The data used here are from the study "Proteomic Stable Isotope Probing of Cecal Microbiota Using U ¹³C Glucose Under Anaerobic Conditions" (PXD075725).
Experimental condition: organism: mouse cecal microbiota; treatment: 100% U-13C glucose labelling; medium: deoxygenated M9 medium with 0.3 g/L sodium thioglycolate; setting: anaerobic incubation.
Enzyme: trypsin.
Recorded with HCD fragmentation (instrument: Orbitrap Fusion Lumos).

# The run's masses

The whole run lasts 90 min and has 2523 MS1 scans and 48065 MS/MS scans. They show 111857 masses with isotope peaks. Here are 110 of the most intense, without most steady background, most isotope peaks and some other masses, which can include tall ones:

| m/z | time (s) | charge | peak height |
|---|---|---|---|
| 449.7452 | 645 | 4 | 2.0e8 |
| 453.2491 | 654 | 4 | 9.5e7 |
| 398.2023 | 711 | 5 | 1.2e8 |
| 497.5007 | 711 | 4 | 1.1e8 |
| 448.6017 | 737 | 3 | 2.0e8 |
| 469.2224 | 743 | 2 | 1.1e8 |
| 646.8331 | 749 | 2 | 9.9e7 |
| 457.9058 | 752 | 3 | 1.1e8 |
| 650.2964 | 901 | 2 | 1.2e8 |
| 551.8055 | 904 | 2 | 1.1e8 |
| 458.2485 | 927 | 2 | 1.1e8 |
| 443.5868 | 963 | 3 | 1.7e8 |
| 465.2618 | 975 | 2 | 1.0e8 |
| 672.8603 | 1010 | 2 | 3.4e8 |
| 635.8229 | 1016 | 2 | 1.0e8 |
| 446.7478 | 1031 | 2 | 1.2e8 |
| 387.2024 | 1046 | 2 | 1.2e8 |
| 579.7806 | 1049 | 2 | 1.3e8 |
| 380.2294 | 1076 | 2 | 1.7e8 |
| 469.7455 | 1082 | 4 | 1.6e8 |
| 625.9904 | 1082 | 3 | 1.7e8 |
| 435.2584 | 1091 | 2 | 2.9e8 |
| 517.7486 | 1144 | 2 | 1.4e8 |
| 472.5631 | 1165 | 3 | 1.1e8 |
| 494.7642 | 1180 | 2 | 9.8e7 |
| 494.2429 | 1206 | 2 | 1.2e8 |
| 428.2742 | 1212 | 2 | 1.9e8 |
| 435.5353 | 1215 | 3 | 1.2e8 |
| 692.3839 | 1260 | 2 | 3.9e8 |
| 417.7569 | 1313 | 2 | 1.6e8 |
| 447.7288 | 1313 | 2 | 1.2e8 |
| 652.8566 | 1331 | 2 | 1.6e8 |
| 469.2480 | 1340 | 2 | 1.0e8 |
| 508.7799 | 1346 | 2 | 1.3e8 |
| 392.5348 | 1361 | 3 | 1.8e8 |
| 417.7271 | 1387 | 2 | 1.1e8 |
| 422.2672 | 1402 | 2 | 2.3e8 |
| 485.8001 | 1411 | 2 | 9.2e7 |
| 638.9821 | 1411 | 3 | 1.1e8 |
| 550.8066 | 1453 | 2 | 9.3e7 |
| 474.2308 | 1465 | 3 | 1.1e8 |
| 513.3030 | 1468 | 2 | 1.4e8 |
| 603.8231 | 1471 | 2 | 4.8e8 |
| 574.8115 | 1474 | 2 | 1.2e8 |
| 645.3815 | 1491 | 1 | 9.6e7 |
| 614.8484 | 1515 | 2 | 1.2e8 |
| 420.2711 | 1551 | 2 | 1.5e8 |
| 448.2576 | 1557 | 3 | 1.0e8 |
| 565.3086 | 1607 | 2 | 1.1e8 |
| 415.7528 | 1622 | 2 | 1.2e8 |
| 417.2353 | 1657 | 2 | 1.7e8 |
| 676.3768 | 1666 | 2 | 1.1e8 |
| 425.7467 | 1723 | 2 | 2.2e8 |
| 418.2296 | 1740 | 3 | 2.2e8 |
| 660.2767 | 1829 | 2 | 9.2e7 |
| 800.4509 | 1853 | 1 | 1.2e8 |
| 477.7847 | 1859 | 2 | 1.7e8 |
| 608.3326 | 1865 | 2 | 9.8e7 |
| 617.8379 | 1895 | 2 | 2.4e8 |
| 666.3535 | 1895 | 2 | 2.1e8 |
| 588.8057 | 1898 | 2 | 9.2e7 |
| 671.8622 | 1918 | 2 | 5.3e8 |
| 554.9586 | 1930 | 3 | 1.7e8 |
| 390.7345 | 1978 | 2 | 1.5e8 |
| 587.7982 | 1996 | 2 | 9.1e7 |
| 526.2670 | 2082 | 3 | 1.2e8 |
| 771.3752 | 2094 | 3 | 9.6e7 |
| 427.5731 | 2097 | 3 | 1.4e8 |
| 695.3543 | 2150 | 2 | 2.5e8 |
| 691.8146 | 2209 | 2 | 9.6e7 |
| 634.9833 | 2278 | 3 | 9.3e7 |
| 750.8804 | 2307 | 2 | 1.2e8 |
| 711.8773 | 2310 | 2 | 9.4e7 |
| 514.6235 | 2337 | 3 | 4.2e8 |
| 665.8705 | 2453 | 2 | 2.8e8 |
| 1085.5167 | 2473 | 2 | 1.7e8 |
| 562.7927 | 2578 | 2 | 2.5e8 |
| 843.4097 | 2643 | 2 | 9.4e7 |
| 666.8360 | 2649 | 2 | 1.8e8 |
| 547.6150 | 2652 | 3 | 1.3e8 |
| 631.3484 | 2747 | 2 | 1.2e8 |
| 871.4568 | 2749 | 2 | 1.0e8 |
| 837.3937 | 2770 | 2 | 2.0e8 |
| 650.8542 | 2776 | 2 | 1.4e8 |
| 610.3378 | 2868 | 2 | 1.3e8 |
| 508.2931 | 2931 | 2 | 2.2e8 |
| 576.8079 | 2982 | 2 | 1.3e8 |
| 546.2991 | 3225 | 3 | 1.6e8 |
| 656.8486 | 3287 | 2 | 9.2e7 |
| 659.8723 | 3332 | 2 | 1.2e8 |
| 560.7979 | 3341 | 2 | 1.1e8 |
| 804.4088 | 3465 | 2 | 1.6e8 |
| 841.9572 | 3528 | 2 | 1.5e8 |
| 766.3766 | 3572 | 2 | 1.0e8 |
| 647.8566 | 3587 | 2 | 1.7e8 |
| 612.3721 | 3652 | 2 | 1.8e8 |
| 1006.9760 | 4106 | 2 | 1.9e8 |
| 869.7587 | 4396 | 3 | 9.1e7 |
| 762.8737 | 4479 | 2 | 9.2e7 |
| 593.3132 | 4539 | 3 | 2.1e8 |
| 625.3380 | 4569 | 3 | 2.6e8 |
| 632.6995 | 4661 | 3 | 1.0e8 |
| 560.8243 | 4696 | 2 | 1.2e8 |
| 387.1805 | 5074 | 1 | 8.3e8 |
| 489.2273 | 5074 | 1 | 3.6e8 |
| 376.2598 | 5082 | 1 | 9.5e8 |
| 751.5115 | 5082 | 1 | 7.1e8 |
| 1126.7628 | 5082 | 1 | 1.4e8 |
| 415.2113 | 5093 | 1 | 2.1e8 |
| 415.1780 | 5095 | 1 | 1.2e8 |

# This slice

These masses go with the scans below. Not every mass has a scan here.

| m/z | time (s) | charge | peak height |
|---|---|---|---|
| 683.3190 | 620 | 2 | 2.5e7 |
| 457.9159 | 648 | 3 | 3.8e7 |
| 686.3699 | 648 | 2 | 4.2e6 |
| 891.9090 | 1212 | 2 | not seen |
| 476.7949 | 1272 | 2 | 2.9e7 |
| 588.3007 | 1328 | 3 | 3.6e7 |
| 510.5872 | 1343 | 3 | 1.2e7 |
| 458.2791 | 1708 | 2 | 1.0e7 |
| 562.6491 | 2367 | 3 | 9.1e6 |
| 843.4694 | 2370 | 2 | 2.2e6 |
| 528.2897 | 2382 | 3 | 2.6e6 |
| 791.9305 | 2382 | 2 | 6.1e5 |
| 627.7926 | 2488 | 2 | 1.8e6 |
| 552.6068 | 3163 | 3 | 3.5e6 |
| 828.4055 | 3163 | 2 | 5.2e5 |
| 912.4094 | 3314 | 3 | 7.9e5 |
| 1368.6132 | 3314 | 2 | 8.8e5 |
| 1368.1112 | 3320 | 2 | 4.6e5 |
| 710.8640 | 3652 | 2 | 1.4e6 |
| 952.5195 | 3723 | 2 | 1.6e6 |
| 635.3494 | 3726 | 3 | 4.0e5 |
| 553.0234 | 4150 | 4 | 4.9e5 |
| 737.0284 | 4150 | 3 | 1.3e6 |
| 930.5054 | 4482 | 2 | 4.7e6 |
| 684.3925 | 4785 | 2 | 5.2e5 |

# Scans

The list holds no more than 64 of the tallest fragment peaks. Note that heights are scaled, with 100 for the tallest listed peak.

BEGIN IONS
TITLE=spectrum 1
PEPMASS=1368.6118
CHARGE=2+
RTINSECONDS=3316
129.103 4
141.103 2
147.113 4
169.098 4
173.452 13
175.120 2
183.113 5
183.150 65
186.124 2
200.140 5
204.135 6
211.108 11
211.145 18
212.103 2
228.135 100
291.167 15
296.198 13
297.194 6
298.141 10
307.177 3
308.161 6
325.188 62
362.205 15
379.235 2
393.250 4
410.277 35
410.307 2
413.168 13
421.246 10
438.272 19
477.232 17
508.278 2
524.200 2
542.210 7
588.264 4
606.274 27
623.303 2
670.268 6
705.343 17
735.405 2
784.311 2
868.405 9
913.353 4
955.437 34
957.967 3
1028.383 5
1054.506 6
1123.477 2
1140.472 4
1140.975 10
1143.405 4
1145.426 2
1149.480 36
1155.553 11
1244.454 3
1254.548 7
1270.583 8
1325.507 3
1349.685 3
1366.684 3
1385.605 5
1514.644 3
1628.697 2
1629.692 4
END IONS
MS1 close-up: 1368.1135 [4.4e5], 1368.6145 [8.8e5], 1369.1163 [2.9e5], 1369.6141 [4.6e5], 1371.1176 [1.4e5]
Peaks accounted for: 147.11 (y1) | 204.14 (y2) | 291.17 (y3) | 362.21 (y4) | 477.23 (y5) | 606.27 (y6) | 705.34 (y7) | 868.41 (y8) | 955.44 (y9) | 1054.51 (y10) | 1155.55 (y11) | 1270.58 (y12) | 1385.61 (y13) | 1514.64 (y14) | 1628.70 (y15) | 1149.48 (y21 2+) | 1254.55 (y23 2+) | 228.14 (b2) | 325.19 (b3) | 438.27 (b4) | 735.41 (b7) | 129.10 (y1-H2O) | 186.12 (y2-H2O) | 588.26 (y6-H2O) | 1140.47 (y21-H2O 2+) | 1140.98 (y21-NH3 2+) | 211.11 (b2-NH3) | 307.18 (b3-H2O) | 308.16 (b3-NH3) | 421.25 (b4-NH3) | 200.14 (a2) | 297.19 (a3) | 410.28 (a4) | 141.10 (internal PA-CO) | 169.10 (internal PA) | 183.15 (internal PI-CO) | 211.15 (internal PI) | 212.10 (internal NP) | 298.14 (internal PAE) | 379.24 (internal PIPA) | 413.17 (internal PAED) | 508.28 (internal PIPAE) | 542.21 (internal PAEDE) | 623.30 (internal PIPAED) | 670.27 (internal PAEDEQ) | 1629.69 (y15 13C)
Peptide candidates:
  LNPIPAEDEQNEDDTVSYVEDASGK selected as M+1 | near certain, 99%

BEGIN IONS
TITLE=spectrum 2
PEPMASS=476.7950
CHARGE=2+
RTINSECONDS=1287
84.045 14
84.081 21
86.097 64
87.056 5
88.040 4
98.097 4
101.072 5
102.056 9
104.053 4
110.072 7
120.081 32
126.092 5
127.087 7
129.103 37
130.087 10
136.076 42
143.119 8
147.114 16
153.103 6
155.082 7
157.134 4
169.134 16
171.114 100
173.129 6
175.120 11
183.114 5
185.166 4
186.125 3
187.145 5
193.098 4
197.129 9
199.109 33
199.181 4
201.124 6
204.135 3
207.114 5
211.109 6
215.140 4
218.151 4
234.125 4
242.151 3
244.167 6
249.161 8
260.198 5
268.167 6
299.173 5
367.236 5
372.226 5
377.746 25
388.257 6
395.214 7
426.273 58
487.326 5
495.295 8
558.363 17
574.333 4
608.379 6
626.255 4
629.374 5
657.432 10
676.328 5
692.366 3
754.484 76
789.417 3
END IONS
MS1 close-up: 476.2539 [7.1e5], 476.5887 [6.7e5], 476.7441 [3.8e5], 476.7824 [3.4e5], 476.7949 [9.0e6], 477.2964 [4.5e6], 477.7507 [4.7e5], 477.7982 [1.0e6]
Peaks accounted for: 147.11 (y1) | 260.20 (y2) | 388.26 (y3) | 487.33 (y4) | 244.17 (y4 2+) | 558.36 (y5) | 657.43 (y6) | 754.48 (y7) | 377.75 (y7 2+) | 426.27 (y8 2+) | 199.11 (b2) | 129.10 (y1-H2O) | 130.09 (y1-NH3) | 171.11 (a2) | 268.17 (a3) | 169.13 (internal PV-CO) | 197.13 (internal PV) | 242.15 (internal QL) | 299.17 (internal AVQ) | 367.24 (internal PVAV) | 495.30 (internal PVAVQ) | 608.38 (internal PVAVQL) | 84.05 (imm. Q-NH3) | 84.08 (imm. K-NH3) | 86.10 (imm. L/I) | 101.07 (imm. Q)
Peptide candidates:
  TPPVAVQLK | near certain, 99%

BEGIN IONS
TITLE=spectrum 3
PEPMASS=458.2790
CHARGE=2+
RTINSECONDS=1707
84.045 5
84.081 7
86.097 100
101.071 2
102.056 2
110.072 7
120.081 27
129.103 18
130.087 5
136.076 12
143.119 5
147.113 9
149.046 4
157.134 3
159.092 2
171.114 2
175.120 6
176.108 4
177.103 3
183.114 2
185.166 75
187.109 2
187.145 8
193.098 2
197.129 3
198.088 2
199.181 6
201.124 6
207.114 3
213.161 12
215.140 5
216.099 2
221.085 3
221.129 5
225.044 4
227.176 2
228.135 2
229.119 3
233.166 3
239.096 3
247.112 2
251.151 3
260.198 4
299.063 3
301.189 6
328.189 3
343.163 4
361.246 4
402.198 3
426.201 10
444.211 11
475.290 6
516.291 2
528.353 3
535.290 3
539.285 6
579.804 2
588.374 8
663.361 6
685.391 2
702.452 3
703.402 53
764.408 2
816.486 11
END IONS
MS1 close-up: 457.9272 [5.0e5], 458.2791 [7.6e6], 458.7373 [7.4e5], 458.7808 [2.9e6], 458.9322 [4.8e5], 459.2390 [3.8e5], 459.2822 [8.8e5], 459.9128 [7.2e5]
Peaks accounted for: 147.11 (y1) | 260.20 (y2) | 361.25 (y3) | 475.29 (y4) | 588.37 (y5) | 703.40 (y6) | 816.49 (y7) | 213.16 (b2) | 328.19 (b3) | 129.10 (y1-H2O) | 130.09 (y1-NH3) | 685.39 (y6-H2O) | 185.17 (a2) | 187.15 (internal TI-CO) | 197.13 (internal TI-H2O) | 198.09 (internal NT-H2O) | 201.12 (internal ID-CO) | 215.14 (internal TI) | 216.10 (internal NT) | 228.14 (internal IN) | 229.12 (internal ID) | 343.16 (internal DIN) | 444.21 (internal DINT) | 84.08 (imm. K-NH3) | 86.10 (imm. L/I)
Peptide candidates:
  VIDINTIK | near certain, 98%

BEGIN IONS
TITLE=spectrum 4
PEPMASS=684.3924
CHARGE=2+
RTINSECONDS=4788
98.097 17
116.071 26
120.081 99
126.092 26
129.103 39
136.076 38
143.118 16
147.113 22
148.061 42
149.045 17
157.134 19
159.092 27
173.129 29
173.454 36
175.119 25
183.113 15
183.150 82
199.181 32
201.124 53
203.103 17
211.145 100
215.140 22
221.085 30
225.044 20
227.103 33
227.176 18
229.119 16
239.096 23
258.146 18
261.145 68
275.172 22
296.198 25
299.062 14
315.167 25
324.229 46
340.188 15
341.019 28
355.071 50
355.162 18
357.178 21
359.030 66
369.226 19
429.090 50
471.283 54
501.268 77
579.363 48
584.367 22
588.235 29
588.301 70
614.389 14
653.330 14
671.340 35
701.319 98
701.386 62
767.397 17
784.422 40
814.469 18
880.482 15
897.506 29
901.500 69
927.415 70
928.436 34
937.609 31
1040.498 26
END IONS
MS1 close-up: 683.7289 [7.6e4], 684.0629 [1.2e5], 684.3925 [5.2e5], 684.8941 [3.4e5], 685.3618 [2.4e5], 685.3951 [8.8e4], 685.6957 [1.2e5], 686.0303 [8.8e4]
Peaks accounted for: 148.06 (y1) | 261.15 (y2) | 471.28 (y4) | 584.37 (y5) | 201.12 (b2) | 315.17 (b3) | 671.34 (b6) | 784.42 (b7) | 897.51 (b8) | 183.11 (b2-H2O) | 653.33 (b6-H2O) | 767.40 (b7-NH3) | 880.48 (b8-NH3) | 173.13 (a2)
Peptide candidates:
  ISNIQDILPLLE | near certain, 99%

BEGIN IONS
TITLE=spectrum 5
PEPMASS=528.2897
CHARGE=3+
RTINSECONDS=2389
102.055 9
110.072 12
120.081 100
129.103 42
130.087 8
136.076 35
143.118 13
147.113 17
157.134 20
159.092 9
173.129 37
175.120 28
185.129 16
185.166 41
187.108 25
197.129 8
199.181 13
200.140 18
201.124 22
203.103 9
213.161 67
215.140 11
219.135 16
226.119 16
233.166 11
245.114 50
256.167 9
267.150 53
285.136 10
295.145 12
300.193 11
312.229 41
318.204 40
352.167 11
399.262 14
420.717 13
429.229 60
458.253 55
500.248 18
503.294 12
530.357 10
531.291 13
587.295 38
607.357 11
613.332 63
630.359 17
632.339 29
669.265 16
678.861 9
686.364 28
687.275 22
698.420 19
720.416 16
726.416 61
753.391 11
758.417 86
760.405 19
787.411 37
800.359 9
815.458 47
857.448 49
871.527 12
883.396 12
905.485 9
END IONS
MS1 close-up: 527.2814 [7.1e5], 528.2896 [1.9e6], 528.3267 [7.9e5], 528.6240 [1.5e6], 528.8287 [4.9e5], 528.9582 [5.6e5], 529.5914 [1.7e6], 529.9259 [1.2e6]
Peaks accounted for: 175.12 (y1) | 503.29 (y4) | 632.34 (y5) | 760.41 (y6) | 857.45 (y7) | 429.23 (y7 2+) | 500.25 (b4) | 613.33 (b5) | 726.42 (b6) | 420.72 (y7-NH3 2+) | 698.42 (a6) | 102.06 (imm. E)
Peptide candidates:
  RDDLLLPQETLNR | near certain, 99%

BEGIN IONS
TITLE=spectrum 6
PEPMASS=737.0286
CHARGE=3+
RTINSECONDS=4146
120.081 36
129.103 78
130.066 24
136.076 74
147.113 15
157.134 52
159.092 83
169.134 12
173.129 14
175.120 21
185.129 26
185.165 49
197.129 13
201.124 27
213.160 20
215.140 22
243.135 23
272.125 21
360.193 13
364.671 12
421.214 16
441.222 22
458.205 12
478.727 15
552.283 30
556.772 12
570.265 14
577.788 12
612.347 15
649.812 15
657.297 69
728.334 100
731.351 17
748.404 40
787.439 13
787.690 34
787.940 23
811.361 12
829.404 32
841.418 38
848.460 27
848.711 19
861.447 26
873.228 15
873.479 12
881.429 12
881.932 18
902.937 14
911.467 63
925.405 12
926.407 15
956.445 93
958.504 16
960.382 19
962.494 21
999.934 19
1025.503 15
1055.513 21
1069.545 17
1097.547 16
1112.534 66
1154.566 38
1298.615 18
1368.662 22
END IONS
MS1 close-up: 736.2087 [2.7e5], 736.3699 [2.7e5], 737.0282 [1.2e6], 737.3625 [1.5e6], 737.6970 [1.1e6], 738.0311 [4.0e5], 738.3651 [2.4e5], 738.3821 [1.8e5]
Peaks accounted for: 175.12 (y1) | 441.22 (y3) | 570.27 (y4) | 657.30 (y5) | 728.33 (y6) | 364.67 (y6 2+) | 841.42 (y7) | 421.21 (y7 2+) | 956.45 (y8) | 478.73 (y8 2+) | 1055.51 (y9) | 1112.53 (y10) | 556.77 (y10 2+) | 1298.62 (y11) | 649.81 (y11 2+) | 829.40 (y14 2+) | 902.94 (y15 2+) | 552.28 (b4) | 748.40 (b6) | 911.47 (b7) | 1097.55 (b8) | 1154.57 (b9) | 577.79 (b9 2+) | 1368.66 (b11) | 157.13 (internal LA-CO) | 169.13 (internal PV-CO) | 185.13 (internal LA) | 197.13 (internal PV) | 272.13 (internal GVD) | 360.19 (internal PVY) | 458.21 (internal WGVD) | 120.08 (imm. F) | 136.08 (imm. Y) | 159.09 (imm. W)
Peptide candidates:
  KFEFPVYWGVDLASEHER | near certain, 99%

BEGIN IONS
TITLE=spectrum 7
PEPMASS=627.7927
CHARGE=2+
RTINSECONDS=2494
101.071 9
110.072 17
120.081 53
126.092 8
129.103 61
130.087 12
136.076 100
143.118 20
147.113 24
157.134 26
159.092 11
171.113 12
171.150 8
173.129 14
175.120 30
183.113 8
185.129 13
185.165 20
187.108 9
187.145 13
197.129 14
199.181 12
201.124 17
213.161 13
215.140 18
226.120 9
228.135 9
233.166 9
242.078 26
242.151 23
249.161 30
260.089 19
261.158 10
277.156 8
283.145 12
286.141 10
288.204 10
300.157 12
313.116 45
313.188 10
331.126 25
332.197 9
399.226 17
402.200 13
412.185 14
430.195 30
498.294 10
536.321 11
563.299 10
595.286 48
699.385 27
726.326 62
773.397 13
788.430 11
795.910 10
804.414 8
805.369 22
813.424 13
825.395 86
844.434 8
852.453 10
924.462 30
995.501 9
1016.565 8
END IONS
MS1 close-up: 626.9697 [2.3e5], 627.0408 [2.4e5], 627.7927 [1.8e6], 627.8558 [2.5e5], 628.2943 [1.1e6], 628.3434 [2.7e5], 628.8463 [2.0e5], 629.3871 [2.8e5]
Peaks accounted for: 175.12 (y1) | 595.29 (y4) | 726.33 (y5) | 825.40 (y6) | 430.20 (b4) | 412.19 (b4-H2O) | 402.20 (a4) | 101.07 (imm. Q) | 136.08 (imm. Y)
Peptide candidates:
  ATEQVMEYQR | toss-up, 60%
  other | toss-up, 40%

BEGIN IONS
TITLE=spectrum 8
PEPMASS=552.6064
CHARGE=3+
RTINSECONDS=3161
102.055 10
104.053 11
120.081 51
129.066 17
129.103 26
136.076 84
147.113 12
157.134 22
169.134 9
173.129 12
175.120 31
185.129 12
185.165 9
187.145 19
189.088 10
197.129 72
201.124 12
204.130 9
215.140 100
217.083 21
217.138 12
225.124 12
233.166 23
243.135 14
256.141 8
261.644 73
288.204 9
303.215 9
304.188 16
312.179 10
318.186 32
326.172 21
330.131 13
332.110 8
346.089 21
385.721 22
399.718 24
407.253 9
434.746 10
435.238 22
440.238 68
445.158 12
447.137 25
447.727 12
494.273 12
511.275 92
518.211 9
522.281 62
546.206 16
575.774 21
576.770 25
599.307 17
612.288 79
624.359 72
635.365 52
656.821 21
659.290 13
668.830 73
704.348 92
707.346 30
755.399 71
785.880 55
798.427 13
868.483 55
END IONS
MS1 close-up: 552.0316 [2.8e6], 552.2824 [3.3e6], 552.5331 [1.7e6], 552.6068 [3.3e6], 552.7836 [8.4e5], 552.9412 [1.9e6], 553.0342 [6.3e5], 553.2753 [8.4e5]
Peaks accounted for: 175.12 (y1) | 312.18 (y2) | 440.24 (y4) | 511.28 (y5) | 256.14 (y5 2+) | 624.36 (y6) | 755.40 (y7) | 868.48 (y8) | 434.75 (y8 2+) | 599.31 (y11 2+) | 656.82 (y12 2+) | 707.35 (y13 2+) | 243.14 (b2) | 225.12 (b2-H2O) | 326.17 (b3-H2O) | 102.06 (a1) | 215.14 (a2) | 330.13 (internal DDV) | 332.11 (internal TDD) | 346.09 (internal DDD) | 445.16 (internal DDDV) | 447.14 (internal TDDD) | 104.05 (imm. M)
Peptide candidates:
  EITDDDVLMLAGAHR | near certain, 99%
Probably co-isolated: RIHDLYALAEEERDFATR, 4+, precursor 552.03. Ions: 407.25 (b3) | 494.27 (y4) | 522.28 (b4) | 635.37 (b5) | 798.43 (b6)

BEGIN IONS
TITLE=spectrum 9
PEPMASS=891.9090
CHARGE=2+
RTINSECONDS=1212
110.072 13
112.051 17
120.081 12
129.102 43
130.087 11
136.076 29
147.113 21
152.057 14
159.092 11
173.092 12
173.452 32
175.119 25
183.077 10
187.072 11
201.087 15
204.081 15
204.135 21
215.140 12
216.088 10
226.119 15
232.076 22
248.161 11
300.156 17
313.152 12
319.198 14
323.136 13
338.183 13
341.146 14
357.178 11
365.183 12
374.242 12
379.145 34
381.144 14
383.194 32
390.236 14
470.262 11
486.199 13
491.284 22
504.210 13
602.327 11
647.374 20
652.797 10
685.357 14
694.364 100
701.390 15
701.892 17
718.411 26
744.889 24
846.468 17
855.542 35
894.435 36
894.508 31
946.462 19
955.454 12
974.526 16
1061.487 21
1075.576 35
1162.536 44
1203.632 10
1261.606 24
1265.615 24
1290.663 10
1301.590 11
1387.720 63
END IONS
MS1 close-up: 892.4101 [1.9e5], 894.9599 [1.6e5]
Peaks accounted for: 147.11 (y1) | 204.14 (y2) | 374.24 (y4) | 602.33 (y6) | 946.46 (y9) | 1061.49 (y10) | 1162.54 (y11) | 1261.61 (y12) | 201.09 (b2) | 129.10 (y1-H2O) | 130.09 (y1-NH3) | 183.08 (b2-H2O) | 341.15 (b4-H2O) | 504.21 (b5-H2O) | 173.09 (a2) | 136.08 (imm. Y)
Peptide candidates:
  EAASYVTDTNENNGIGK | near certain, 99%

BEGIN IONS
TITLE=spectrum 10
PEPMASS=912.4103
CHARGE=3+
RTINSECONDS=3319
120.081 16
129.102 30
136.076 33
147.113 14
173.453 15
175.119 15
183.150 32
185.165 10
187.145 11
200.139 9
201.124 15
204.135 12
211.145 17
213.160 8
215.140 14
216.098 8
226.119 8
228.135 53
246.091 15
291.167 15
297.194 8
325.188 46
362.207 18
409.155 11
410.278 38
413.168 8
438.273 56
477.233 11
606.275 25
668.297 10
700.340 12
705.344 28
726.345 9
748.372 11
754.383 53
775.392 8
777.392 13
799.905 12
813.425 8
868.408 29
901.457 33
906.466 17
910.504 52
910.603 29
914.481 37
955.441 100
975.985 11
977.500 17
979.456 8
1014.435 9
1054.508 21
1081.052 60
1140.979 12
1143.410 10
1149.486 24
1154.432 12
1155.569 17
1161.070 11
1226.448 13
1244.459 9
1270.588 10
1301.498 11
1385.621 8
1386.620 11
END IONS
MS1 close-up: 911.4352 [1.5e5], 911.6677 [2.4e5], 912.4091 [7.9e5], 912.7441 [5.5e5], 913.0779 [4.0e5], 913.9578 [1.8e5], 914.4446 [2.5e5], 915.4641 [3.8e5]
Peaks accounted for: 147.11 (y1) | 204.14 (y2) | 291.17 (y3) | 362.21 (y4) | 477.23 (y5) | 606.28 (y6) | 705.34 (y7) | 868.41 (y8) | 955.44 (y9) | 1054.51 (y10) | 1270.59 (y12) | 1385.62 (y13) | 1149.49 (y21 2+) | 228.14 (b2) | 325.19 (b3) | 438.27 (b4) | 129.10 (y1-H2O) | 1140.98 (y21-NH3 2+) | 200.14 (a2) | 297.19 (a3) | 410.28 (a4) | 183.15 (internal PI-CO) | 201.12 (internal TV) | 211.15 (internal PI) | 216.10 (internal ASG) | 413.17 (internal PAED) | 136.08 (imm. Y) | 1386.62 (y13 13C)
Peptide candidates:
  LNPIPAEDEQNEDDTVSYVEDASGK | near certain, 99%

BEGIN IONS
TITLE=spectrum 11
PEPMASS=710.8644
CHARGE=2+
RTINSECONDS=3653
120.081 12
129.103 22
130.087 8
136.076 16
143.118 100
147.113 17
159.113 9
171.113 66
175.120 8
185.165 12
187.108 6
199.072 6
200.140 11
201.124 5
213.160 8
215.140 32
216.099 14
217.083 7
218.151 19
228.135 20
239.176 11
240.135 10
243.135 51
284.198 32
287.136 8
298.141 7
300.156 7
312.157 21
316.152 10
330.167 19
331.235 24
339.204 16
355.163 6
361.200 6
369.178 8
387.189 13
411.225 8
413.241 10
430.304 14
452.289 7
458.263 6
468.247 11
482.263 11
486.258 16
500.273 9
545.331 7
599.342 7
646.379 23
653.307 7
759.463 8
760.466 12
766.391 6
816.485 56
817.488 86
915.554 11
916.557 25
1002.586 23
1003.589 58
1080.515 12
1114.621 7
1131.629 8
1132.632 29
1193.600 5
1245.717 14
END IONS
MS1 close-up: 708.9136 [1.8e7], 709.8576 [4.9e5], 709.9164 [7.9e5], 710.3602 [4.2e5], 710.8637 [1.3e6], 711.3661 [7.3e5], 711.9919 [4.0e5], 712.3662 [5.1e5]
Peaks accounted for: 175.12 (y1) | 361.20 (y2) | 653.31 (y4) | 766.39 (y5) | 1080.52 (y8) | 1193.60 (y9) | 228.14 (b2) | 200.14 (a2) | 136.08 (imm. Y)
Peptide candidates:
  INLGEQIYEWR | very likely, 90%

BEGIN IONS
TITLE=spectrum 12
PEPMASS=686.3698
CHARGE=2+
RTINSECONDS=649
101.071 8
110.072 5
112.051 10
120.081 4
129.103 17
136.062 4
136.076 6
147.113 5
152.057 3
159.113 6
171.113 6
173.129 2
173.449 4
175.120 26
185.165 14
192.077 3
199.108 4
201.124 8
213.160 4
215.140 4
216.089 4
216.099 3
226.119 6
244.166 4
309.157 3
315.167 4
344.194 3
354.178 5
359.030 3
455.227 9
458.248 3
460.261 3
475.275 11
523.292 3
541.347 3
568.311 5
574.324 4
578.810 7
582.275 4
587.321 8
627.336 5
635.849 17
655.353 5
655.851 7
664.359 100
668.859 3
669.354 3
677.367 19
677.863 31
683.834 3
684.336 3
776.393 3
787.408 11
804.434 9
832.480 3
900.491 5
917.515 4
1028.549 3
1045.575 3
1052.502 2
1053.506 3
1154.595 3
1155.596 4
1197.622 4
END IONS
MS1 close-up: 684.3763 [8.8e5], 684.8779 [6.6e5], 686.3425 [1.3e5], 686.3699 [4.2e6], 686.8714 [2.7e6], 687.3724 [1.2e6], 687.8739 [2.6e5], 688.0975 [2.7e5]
Peaks accounted for: 175.12 (y1) | 475.28 (y4) | 804.43 (y7) | 917.52 (y8) | 1045.58 (y9) | 523.29 (y9 2+) | 587.32 (y10 2+) | 635.85 (y11 2+) | 199.11 (b2) | 455.23 (b4) | 568.31 (b5) | 669.35 (b6) | 1197.62 (b11) | 458.25 (y4-NH3) | 787.41 (y7-NH3) | 900.49 (y8-NH3) | 1028.55 (y9-NH3) | 578.81 (y10-NH3 2+) | 627.34 (y11-NH3 2+) | 309.16 (b3-H2O) | 171.11 (a2) | 677.37 (p-H2O 2+) | 677.86 (p-NH3 2+) | 173.13 (internal TV-CO) | 201.12 (internal TV) | 215.14 (internal IT) | 226.12 (internal PQ) | 354.18 (internal PQQ) | 101.07 (imm. Q)
Peptide candidates:
  TPQQITVEGSRR | near certain, 99%

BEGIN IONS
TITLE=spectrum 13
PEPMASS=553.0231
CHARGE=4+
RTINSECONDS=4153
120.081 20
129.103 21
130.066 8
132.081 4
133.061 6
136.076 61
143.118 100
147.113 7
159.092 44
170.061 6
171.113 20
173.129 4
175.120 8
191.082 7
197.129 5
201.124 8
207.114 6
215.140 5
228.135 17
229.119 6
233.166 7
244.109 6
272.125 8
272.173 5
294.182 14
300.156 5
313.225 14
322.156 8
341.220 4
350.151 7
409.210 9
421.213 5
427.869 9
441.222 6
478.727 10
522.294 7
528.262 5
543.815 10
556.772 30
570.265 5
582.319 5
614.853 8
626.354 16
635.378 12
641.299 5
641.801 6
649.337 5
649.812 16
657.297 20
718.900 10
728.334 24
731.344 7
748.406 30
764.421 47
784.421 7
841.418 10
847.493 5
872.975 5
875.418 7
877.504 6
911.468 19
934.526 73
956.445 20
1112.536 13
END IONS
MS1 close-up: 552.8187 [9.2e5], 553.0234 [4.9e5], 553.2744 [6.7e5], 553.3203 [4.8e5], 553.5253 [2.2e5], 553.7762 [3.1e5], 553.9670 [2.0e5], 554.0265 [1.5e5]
Same neutral mass as scan 6, at another charge and at about the same time. The peaks in common include scan 6's y6, y7, y7 2+, y8, y8 2+, y10, y10 2+ and y11 2+.
Peaks accounted for: 175.12 (y1) | 441.22 (y3) | 570.27 (y4) | 657.30 (y5) | 728.33 (y6) | 841.42 (y7) | 421.21 (y7 2+) | 956.45 (y8) | 478.73 (y8 2+) | 528.26 (y9 2+) | 1112.54 (y10) | 556.77 (y10 2+) | 649.81 (y11 2+) | 731.34 (y12 2+) | 649.34 (b5) | 748.41 (b6) | 911.47 (b7) | 641.30 (y11-NH3 2+) | 272.13 (internal GVD) | 300.16 (internal DLA) | 120.08 (imm. F) | 136.08 (imm. Y) | 159.09 (imm. W) | 641.80 (y11-NH3 2+ 13C)
Peptide candidates:
  KFEFPVYWGVDLASEHER | near certain, 99%
Probably co-isolated: GIGIELIDFK, 2+, precursor 552.82. Ions: 147.11 (y1) | 171.11 (b2) | 228.14 (b3) | 294.18 (y2) | 341.22 (b4) | 409.21 (y3) | 522.29 (y4) | 635.38 (y5) | 764.42 (y6) | 877.50 (y7) | 934.53 (y8)

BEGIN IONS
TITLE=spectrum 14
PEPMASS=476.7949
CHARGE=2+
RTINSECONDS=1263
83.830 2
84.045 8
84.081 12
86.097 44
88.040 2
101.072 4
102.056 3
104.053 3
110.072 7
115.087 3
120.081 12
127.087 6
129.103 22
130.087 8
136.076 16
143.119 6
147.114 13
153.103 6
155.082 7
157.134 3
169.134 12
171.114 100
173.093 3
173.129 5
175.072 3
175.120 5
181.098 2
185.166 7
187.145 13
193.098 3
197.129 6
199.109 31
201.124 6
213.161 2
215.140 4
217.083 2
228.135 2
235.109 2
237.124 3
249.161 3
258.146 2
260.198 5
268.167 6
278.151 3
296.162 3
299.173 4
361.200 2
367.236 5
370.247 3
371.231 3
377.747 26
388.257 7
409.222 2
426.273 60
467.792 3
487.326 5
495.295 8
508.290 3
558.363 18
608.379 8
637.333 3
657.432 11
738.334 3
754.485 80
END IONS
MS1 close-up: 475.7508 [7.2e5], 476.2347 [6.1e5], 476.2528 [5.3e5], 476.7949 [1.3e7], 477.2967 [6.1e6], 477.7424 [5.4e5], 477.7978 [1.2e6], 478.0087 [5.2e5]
Same precursor as scan 2 and at about the same time. Shared peaks include that scan's y2, y3, y4, y5, y6, y7, y7 2+ and y8 2+.
Peaks accounted for: 147.11 (y1) | 260.20 (y2) | 388.26 (y3) | 487.33 (y4) | 558.36 (y5) | 657.43 (y6) | 754.49 (y7) | 377.75 (y7 2+) | 426.27 (y8 2+) | 199.11 (b2) | 296.16 (b3) | 129.10 (y1-H2O) | 130.09 (y1-NH3) | 370.25 (y3-H2O) | 371.23 (y3-NH3) | 181.10 (b2-H2O) | 278.15 (b3-H2O) | 171.11 (a2) | 268.17 (a3) | 467.79 (p-H2O 2+) | 169.13 (internal PV-CO) | 197.13 (internal PV) | 228.14 (internal VQ) | 299.17 (internal AVQ) | 367.24 (internal PVAV) | 495.30 (internal PVAVQ) | 608.38 (internal PVAVQL) | 84.05 (imm. Q-NH3) | 84.08 (imm. K-NH3) | 86.10 (imm. L/I) | 101.07 (imm. Q)
Peptide candidates:
  TPPVAVQLK | near certain, 99%

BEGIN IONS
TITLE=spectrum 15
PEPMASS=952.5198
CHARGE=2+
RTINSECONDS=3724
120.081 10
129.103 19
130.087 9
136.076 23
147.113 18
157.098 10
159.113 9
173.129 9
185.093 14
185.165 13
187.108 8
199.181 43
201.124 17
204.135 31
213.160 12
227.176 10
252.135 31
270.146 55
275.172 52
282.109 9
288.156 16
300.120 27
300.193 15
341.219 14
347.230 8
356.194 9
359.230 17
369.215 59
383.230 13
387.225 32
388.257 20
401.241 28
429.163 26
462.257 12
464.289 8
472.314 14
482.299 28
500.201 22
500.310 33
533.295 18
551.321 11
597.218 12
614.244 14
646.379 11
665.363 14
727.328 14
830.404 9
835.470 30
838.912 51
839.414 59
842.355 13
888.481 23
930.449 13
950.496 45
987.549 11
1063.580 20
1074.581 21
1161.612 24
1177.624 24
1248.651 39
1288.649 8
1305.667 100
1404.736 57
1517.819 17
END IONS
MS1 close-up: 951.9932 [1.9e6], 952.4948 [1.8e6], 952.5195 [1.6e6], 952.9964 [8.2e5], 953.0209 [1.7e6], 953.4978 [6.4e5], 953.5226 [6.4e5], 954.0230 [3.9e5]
Peaks accounted for: 147.11 (y1) | 347.23 (y3) | 462.26 (y4) | 533.30 (y5) | 646.38 (y6) | 888.48 (y8) | 987.55 (y9) | 1074.58 (y10) | 1161.61 (y11) | 1248.65 (y12) | 1305.67 (y13) | 1404.74 (y14) | 1517.82 (y15) | 201.12 (b2) | 288.16 (b3) | 387.23 (b4) | 500.31 (b5) | 129.10 (y1-H2O) | 130.09 (y1-NH3) | 1288.65 (y13-NH3) | 270.15 (b3-H2O) | 369.22 (b4-H2O) | 482.30 (b5-H2O) | 173.13 (a2) | 359.23 (a4) | 472.31 (a5) | 157.10 (internal VG) | 159.11 (internal SV-CO) | 185.17 (internal VI-CO) | 187.11 (internal SV) | 213.16 (internal VI) | 300.19 (internal SVI) | 356.19 (internal NQL) | 401.24 (internal TSVI)
Peptide candidates:
  VTSVIVGSSSVNQLADSLK | near certain, 99%
Probably co-isolated: LIPSDEANLDGLNYIAGK, 2+, precursor 951.99. Ions: 204.14 (y2) | 227.18 (b2) | 275.17 (y3) | 388.26 (y4) | 551.32 (y5) | 665.36 (y6) | 835.47 (y8) | 950.50 (y9) | 1063.58 (y10) | 1177.62 (y11)

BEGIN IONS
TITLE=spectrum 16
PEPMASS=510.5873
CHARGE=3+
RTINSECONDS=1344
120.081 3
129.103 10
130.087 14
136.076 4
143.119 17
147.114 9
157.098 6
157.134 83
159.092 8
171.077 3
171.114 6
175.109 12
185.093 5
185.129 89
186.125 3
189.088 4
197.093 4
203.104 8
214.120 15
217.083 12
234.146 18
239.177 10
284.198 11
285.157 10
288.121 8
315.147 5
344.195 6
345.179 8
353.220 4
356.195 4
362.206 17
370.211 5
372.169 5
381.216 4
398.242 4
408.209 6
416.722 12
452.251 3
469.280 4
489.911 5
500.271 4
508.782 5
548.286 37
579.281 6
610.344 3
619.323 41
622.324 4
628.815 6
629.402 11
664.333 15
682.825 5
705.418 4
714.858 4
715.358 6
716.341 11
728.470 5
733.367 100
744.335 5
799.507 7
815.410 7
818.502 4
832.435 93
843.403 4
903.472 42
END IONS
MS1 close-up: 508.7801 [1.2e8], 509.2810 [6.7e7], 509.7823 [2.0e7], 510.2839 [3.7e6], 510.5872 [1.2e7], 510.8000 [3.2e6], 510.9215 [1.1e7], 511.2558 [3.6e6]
Peaks accounted for: no ion series assigned
Peptide candidates: no peptide assigned

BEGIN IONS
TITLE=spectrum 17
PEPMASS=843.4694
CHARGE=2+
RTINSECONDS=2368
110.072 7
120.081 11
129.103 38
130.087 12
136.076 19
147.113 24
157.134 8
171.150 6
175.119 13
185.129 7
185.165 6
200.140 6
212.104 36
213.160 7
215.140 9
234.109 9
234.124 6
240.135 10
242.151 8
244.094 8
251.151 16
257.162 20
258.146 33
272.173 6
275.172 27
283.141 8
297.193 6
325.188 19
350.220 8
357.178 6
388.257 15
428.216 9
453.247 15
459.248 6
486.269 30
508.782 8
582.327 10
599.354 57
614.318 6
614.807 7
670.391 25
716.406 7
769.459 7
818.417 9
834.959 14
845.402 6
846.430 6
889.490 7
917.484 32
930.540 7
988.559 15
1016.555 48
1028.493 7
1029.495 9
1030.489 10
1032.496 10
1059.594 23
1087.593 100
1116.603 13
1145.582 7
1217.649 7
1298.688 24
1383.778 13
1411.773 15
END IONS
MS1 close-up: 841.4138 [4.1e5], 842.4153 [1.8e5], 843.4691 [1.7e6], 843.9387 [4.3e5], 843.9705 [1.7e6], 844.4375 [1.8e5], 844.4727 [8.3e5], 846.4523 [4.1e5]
Peaks accounted for: 147.11 (y1) | 275.17 (y2) | 388.26 (y3) | 599.35 (y5) | 670.39 (y6) | 769.46 (y7) | 486.27 (b4) | 818.42 (b7) | 917.48 (b8) | 459.25 (b8 2+) | 1016.56 (b9) | 508.78 (b9 2+) | 1087.59 (b10) | 1298.69 (b12) | 1411.77 (b13) | 129.10 (y1-H2O) | 130.09 (y1-NH3) | 257.16 (y2-H2O) | 258.15 (y2-NH3) | 582.33 (y5-NH3) | 889.49 (a8) | 988.56 (a9) | 1059.59 (a10) | 1383.78 (a13) | 834.96 (p-NH3 2+) | 212.10 (internal PN) | 242.15 (internal IQ) | 244.09 (internal DQ) | 283.14 (internal APN) | 325.19 (internal PNI) | 357.18 (internal IDQ) | 453.25 (internal PNIQ) | 120.08 (imm. F)
Peptide candidates:
  TRIDQFGVVAPNIQK | near certain, 99%

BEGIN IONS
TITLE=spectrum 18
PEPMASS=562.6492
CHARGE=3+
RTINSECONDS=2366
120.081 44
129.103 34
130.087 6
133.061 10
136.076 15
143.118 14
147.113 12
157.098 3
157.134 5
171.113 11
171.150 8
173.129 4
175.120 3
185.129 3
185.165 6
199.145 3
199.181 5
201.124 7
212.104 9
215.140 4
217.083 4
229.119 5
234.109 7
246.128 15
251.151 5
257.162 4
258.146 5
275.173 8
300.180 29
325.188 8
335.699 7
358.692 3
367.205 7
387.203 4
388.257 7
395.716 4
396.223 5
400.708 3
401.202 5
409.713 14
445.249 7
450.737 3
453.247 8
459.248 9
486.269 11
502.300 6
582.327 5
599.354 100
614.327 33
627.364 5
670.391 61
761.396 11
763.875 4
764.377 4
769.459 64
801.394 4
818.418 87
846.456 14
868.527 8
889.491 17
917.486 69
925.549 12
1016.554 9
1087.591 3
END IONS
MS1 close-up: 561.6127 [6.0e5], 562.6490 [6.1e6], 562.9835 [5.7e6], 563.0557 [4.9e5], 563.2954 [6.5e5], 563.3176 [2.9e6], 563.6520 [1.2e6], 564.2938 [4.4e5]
Same neutral mass as scan 17, in a different charge state and at about the same time. Recurring here: scan 17's b9, b10, y1, y2, y3, y5, y6 and y7.
Peaks accounted for: 147.11 (y1) | 275.17 (y2) | 388.26 (y3) | 502.30 (y4) | 599.35 (y5) | 300.18 (y5 2+) | 670.39 (y6) | 335.70 (y6 2+) | 769.46 (y7) | 868.53 (y8) | 925.55 (y9) | 486.27 (b4) | 614.33 (b5) | 761.40 (b6) | 818.42 (b7) | 409.71 (b7 2+) | 917.49 (b8) | 459.25 (b8 2+) | 1016.55 (b9) | 1087.59 (b10) | 129.10 (y1-H2O) | 130.09 (y1-NH3) | 257.16 (y2-H2O) | 258.15 (y2-NH3) | 582.33 (y5-NH3) | 801.39 (b7-NH3) | 400.71 (b7-H2O 2+) | 401.20 (b7-NH3 2+) | 450.74 (b8-NH3 2+) | 889.49 (a8) | 143.12 (internal VA-CO) | 157.10 (internal GV) | 171.11 (internal VA) | 171.15 (internal VV-CO) | 199.15 (internal VV) | 201.12 (internal ID-CO) | 212.10 (internal PN) | 229.12 (internal ID) | 325.19 (internal PNI) | 396.22 (internal APNI) | 453.25 (internal PNIQ) | 120.08 (imm. F)
Peptide candidates:
  TRIDQFGVVAPNIQK | near certain, 99%

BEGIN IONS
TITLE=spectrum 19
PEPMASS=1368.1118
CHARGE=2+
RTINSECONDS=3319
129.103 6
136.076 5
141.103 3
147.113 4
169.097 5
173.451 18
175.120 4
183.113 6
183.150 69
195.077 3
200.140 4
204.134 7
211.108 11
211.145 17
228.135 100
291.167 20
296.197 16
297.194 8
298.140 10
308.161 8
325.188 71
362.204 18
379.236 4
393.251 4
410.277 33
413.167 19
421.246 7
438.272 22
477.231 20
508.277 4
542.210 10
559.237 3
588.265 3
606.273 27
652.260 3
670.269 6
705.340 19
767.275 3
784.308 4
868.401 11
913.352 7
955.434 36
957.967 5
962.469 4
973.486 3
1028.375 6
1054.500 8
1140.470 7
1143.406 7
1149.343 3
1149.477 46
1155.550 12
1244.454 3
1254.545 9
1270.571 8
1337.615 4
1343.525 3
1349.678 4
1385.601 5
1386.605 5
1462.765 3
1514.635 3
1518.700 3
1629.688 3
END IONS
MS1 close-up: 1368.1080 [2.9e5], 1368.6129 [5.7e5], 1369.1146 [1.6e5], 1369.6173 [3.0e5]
The same neutral mass as scan 10, in a different charge state and at about the same time. Shared peaks include that scan's y6, y7, y8, y9, y10, y12, y13 and y21 2+.
Peaks accounted for: 147.11 (y1) | 204.13 (y2) | 291.17 (y3) | 362.20 (y4) | 477.23 (y5) | 606.27 (y6) | 705.34 (y7) | 868.40 (y8) | 955.43 (y9) | 1054.50 (y10) | 1155.55 (y11) | 1270.57 (y12) | 1385.60 (y13) | 1514.64 (y14) | 1149.48 (y21 2+) | 1254.55 (y23 2+) | 228.14 (b2) | 325.19 (b3) | 438.27 (b4) | 129.10 (y1-H2O) | 588.27 (y6-H2O) | 1140.47 (y21-H2O 2+) | 211.11 (b2-NH3) | 308.16 (b3-NH3) | 421.25 (b4-NH3) | 200.14 (a2) | 297.19 (a3) | 410.28 (a4) | 141.10 (internal PA-CO) | 169.10 (internal PA) | 183.15 (internal PI-CO) | 211.15 (internal PI) | 298.14 (internal PAE) | 379.24 (internal PIPA) | 413.17 (internal PAED) | 508.28 (internal PIPAE) | 542.21 (internal PAEDE) | 670.27 (internal PAEDEQ) | 136.08 (imm. Y) | 1386.61 (y13 13C)
Peptide candidates:
  LNPIPAEDEQNEDDTVSYVEDASGK | near certain, 99%

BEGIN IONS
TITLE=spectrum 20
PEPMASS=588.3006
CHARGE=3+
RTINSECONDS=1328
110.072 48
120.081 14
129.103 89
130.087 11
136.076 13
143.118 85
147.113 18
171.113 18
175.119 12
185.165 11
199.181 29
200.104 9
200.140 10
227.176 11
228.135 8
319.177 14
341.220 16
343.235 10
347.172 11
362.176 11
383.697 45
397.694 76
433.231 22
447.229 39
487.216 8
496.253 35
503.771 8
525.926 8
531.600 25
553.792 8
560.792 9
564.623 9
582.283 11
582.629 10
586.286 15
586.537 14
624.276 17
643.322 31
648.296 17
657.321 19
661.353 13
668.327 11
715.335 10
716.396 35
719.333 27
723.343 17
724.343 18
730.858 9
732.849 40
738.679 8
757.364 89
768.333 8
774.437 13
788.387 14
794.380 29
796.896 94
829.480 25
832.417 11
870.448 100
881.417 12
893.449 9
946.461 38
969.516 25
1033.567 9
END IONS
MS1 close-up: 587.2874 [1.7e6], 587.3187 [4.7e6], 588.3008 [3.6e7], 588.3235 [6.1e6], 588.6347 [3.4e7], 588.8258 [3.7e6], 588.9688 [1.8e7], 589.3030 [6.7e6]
Peaks accounted for: no ion series assigned
Peptide candidates: not identified
Seems to contain ions of: IINLATEQDR, 2+, precursor 586.82. Ions: 175.12 (y1) | 227.18 (b2) | 341.22 (b3) | 648.30 (y5) | 719.33 (y6) | 832.42 (y7) | 946.46 (y8)

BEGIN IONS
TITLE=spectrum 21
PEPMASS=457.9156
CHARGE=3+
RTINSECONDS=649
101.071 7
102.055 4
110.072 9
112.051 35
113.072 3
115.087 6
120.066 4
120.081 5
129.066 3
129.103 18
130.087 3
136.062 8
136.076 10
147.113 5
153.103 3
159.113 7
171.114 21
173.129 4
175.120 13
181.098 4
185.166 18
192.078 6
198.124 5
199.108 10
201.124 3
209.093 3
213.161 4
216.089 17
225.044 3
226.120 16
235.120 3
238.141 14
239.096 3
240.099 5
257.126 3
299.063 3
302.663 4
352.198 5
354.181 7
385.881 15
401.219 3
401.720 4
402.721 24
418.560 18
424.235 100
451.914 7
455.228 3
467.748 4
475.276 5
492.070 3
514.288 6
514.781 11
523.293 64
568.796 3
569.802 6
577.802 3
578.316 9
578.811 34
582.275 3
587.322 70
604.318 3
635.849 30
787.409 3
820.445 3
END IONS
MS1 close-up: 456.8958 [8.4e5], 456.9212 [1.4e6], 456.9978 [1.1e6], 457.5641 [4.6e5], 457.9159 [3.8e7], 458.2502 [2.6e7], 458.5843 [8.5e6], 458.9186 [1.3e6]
Same neutral mass as scan 12, in a different charge state and at about the same time. The peaks in common include scan 12's b2, b4, y1, y4, y9 2+, y10 2+ and y11 2+.
Peaks accounted for: 175.12 (y1) | 475.28 (y4) | 238.14 (y4 2+) | 604.32 (y5) | 302.66 (y5 2+) | 352.20 (y6 2+) | 402.72 (y7 2+) | 523.29 (y9 2+) | 587.32 (y10 2+) | 635.85 (y11 2+) | 424.24 (y11 3+) | 199.11 (b2) | 455.23 (b4) | 787.41 (y7-NH3) | 514.29 (y9-H2O 2+) | 514.78 (y9-NH3 2+) | 578.32 (y10-H2O 2+) | 578.81 (y10-NH3 2+) | 181.10 (b2-H2O) | 171.11 (a2) | 451.91 (p-H2O 3+) | 173.13 (internal TV-CO) | 198.12 (internal PQ-CO) | 201.12 (internal TV) | 226.12 (internal PQ) | 257.13 (internal QQ) | 354.18 (internal PQQ) | 101.07 (imm. Q) | 102.06 (imm. E)
Peptide candidates:
  TPQQITVEGSRR | near certain, 99%

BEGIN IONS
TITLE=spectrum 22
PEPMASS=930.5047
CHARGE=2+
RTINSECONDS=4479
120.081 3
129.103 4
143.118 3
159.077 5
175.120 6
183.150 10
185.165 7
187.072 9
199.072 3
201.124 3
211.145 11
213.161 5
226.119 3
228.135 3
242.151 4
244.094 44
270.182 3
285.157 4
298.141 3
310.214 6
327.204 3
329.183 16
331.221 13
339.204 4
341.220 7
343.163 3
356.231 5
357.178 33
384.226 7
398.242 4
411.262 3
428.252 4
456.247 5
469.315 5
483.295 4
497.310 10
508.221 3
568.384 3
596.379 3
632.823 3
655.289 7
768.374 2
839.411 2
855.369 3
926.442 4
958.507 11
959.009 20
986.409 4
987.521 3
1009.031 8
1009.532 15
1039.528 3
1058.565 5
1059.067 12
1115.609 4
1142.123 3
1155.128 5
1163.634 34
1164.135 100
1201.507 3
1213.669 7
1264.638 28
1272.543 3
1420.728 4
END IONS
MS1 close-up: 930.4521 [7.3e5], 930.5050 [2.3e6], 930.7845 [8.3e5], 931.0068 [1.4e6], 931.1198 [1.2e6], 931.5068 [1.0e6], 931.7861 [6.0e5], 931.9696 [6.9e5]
Peaks accounted for: 508.22 (y4) | 655.29 (y5) | 768.37 (y6) | 839.41 (y7) | 926.44 (y8) | 1039.53 (y9) | 1264.64 (y11) | 632.82 (y11 2+) | 1420.73 (y13) | 213.16 (b2) | 341.22 (b4) | 497.31 (b6) | 596.38 (b7) | 129.10 (y1-H2O) | 185.17 (a2) | 469.32 (a6) | 568.38 (a7) | 120.08 (imm. F)
Peptide candidates:
  IVAGVGVPQLSAIFNC[Carbamidomethyl]SK | near certain, 99%

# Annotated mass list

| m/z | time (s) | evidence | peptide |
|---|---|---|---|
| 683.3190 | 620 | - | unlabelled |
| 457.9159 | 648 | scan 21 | TPQQITVEGSRR |
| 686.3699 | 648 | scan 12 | TPQQITVEGSRR |
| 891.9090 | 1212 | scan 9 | EAASYVTDTNENNGIGK |
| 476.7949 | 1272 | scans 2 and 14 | TPPVAVQLK |
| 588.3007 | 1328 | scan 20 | unlabelled |
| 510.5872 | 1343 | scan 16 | unlabelled |
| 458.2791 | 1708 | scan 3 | VIDINTIK |
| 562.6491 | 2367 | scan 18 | TRIDQFGVVAPNIQK |
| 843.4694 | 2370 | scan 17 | TRIDQFGVVAPNIQK |
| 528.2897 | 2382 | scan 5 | RDDLLLPQETLNR |
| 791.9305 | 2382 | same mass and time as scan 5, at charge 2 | RDDLLLPQETLNR |
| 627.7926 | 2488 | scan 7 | ATEQVMEYQR (uncertain) |
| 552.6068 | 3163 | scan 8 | EITDDDVLMLAGAHR |
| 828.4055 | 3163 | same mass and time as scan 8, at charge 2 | EITDDDVLMLAGAHR |
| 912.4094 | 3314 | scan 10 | LNPIPAEDEQNEDDTVSYVEDASGK |
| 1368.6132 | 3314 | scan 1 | LNPIPAEDEQNEDDTVSYVEDASGK selected as M+1 |
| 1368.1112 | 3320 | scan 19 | LNPIPAEDEQNEDDTVSYVEDASGK |
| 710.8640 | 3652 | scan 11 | INLGEQIYEWR |
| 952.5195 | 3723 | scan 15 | VTSVIVGSSSVNQLADSLK |
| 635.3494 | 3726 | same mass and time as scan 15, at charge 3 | VTSVIVGSSSVNQLADSLK |
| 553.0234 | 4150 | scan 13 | KFEFPVYWGVDLASEHER |
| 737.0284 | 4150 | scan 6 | KFEFPVYWGVDLASEHER |
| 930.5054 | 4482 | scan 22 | IVAGVGVPQLSAIFNC[Carbamidomethyl]SK |
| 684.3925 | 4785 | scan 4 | ISNIQDILPLLE |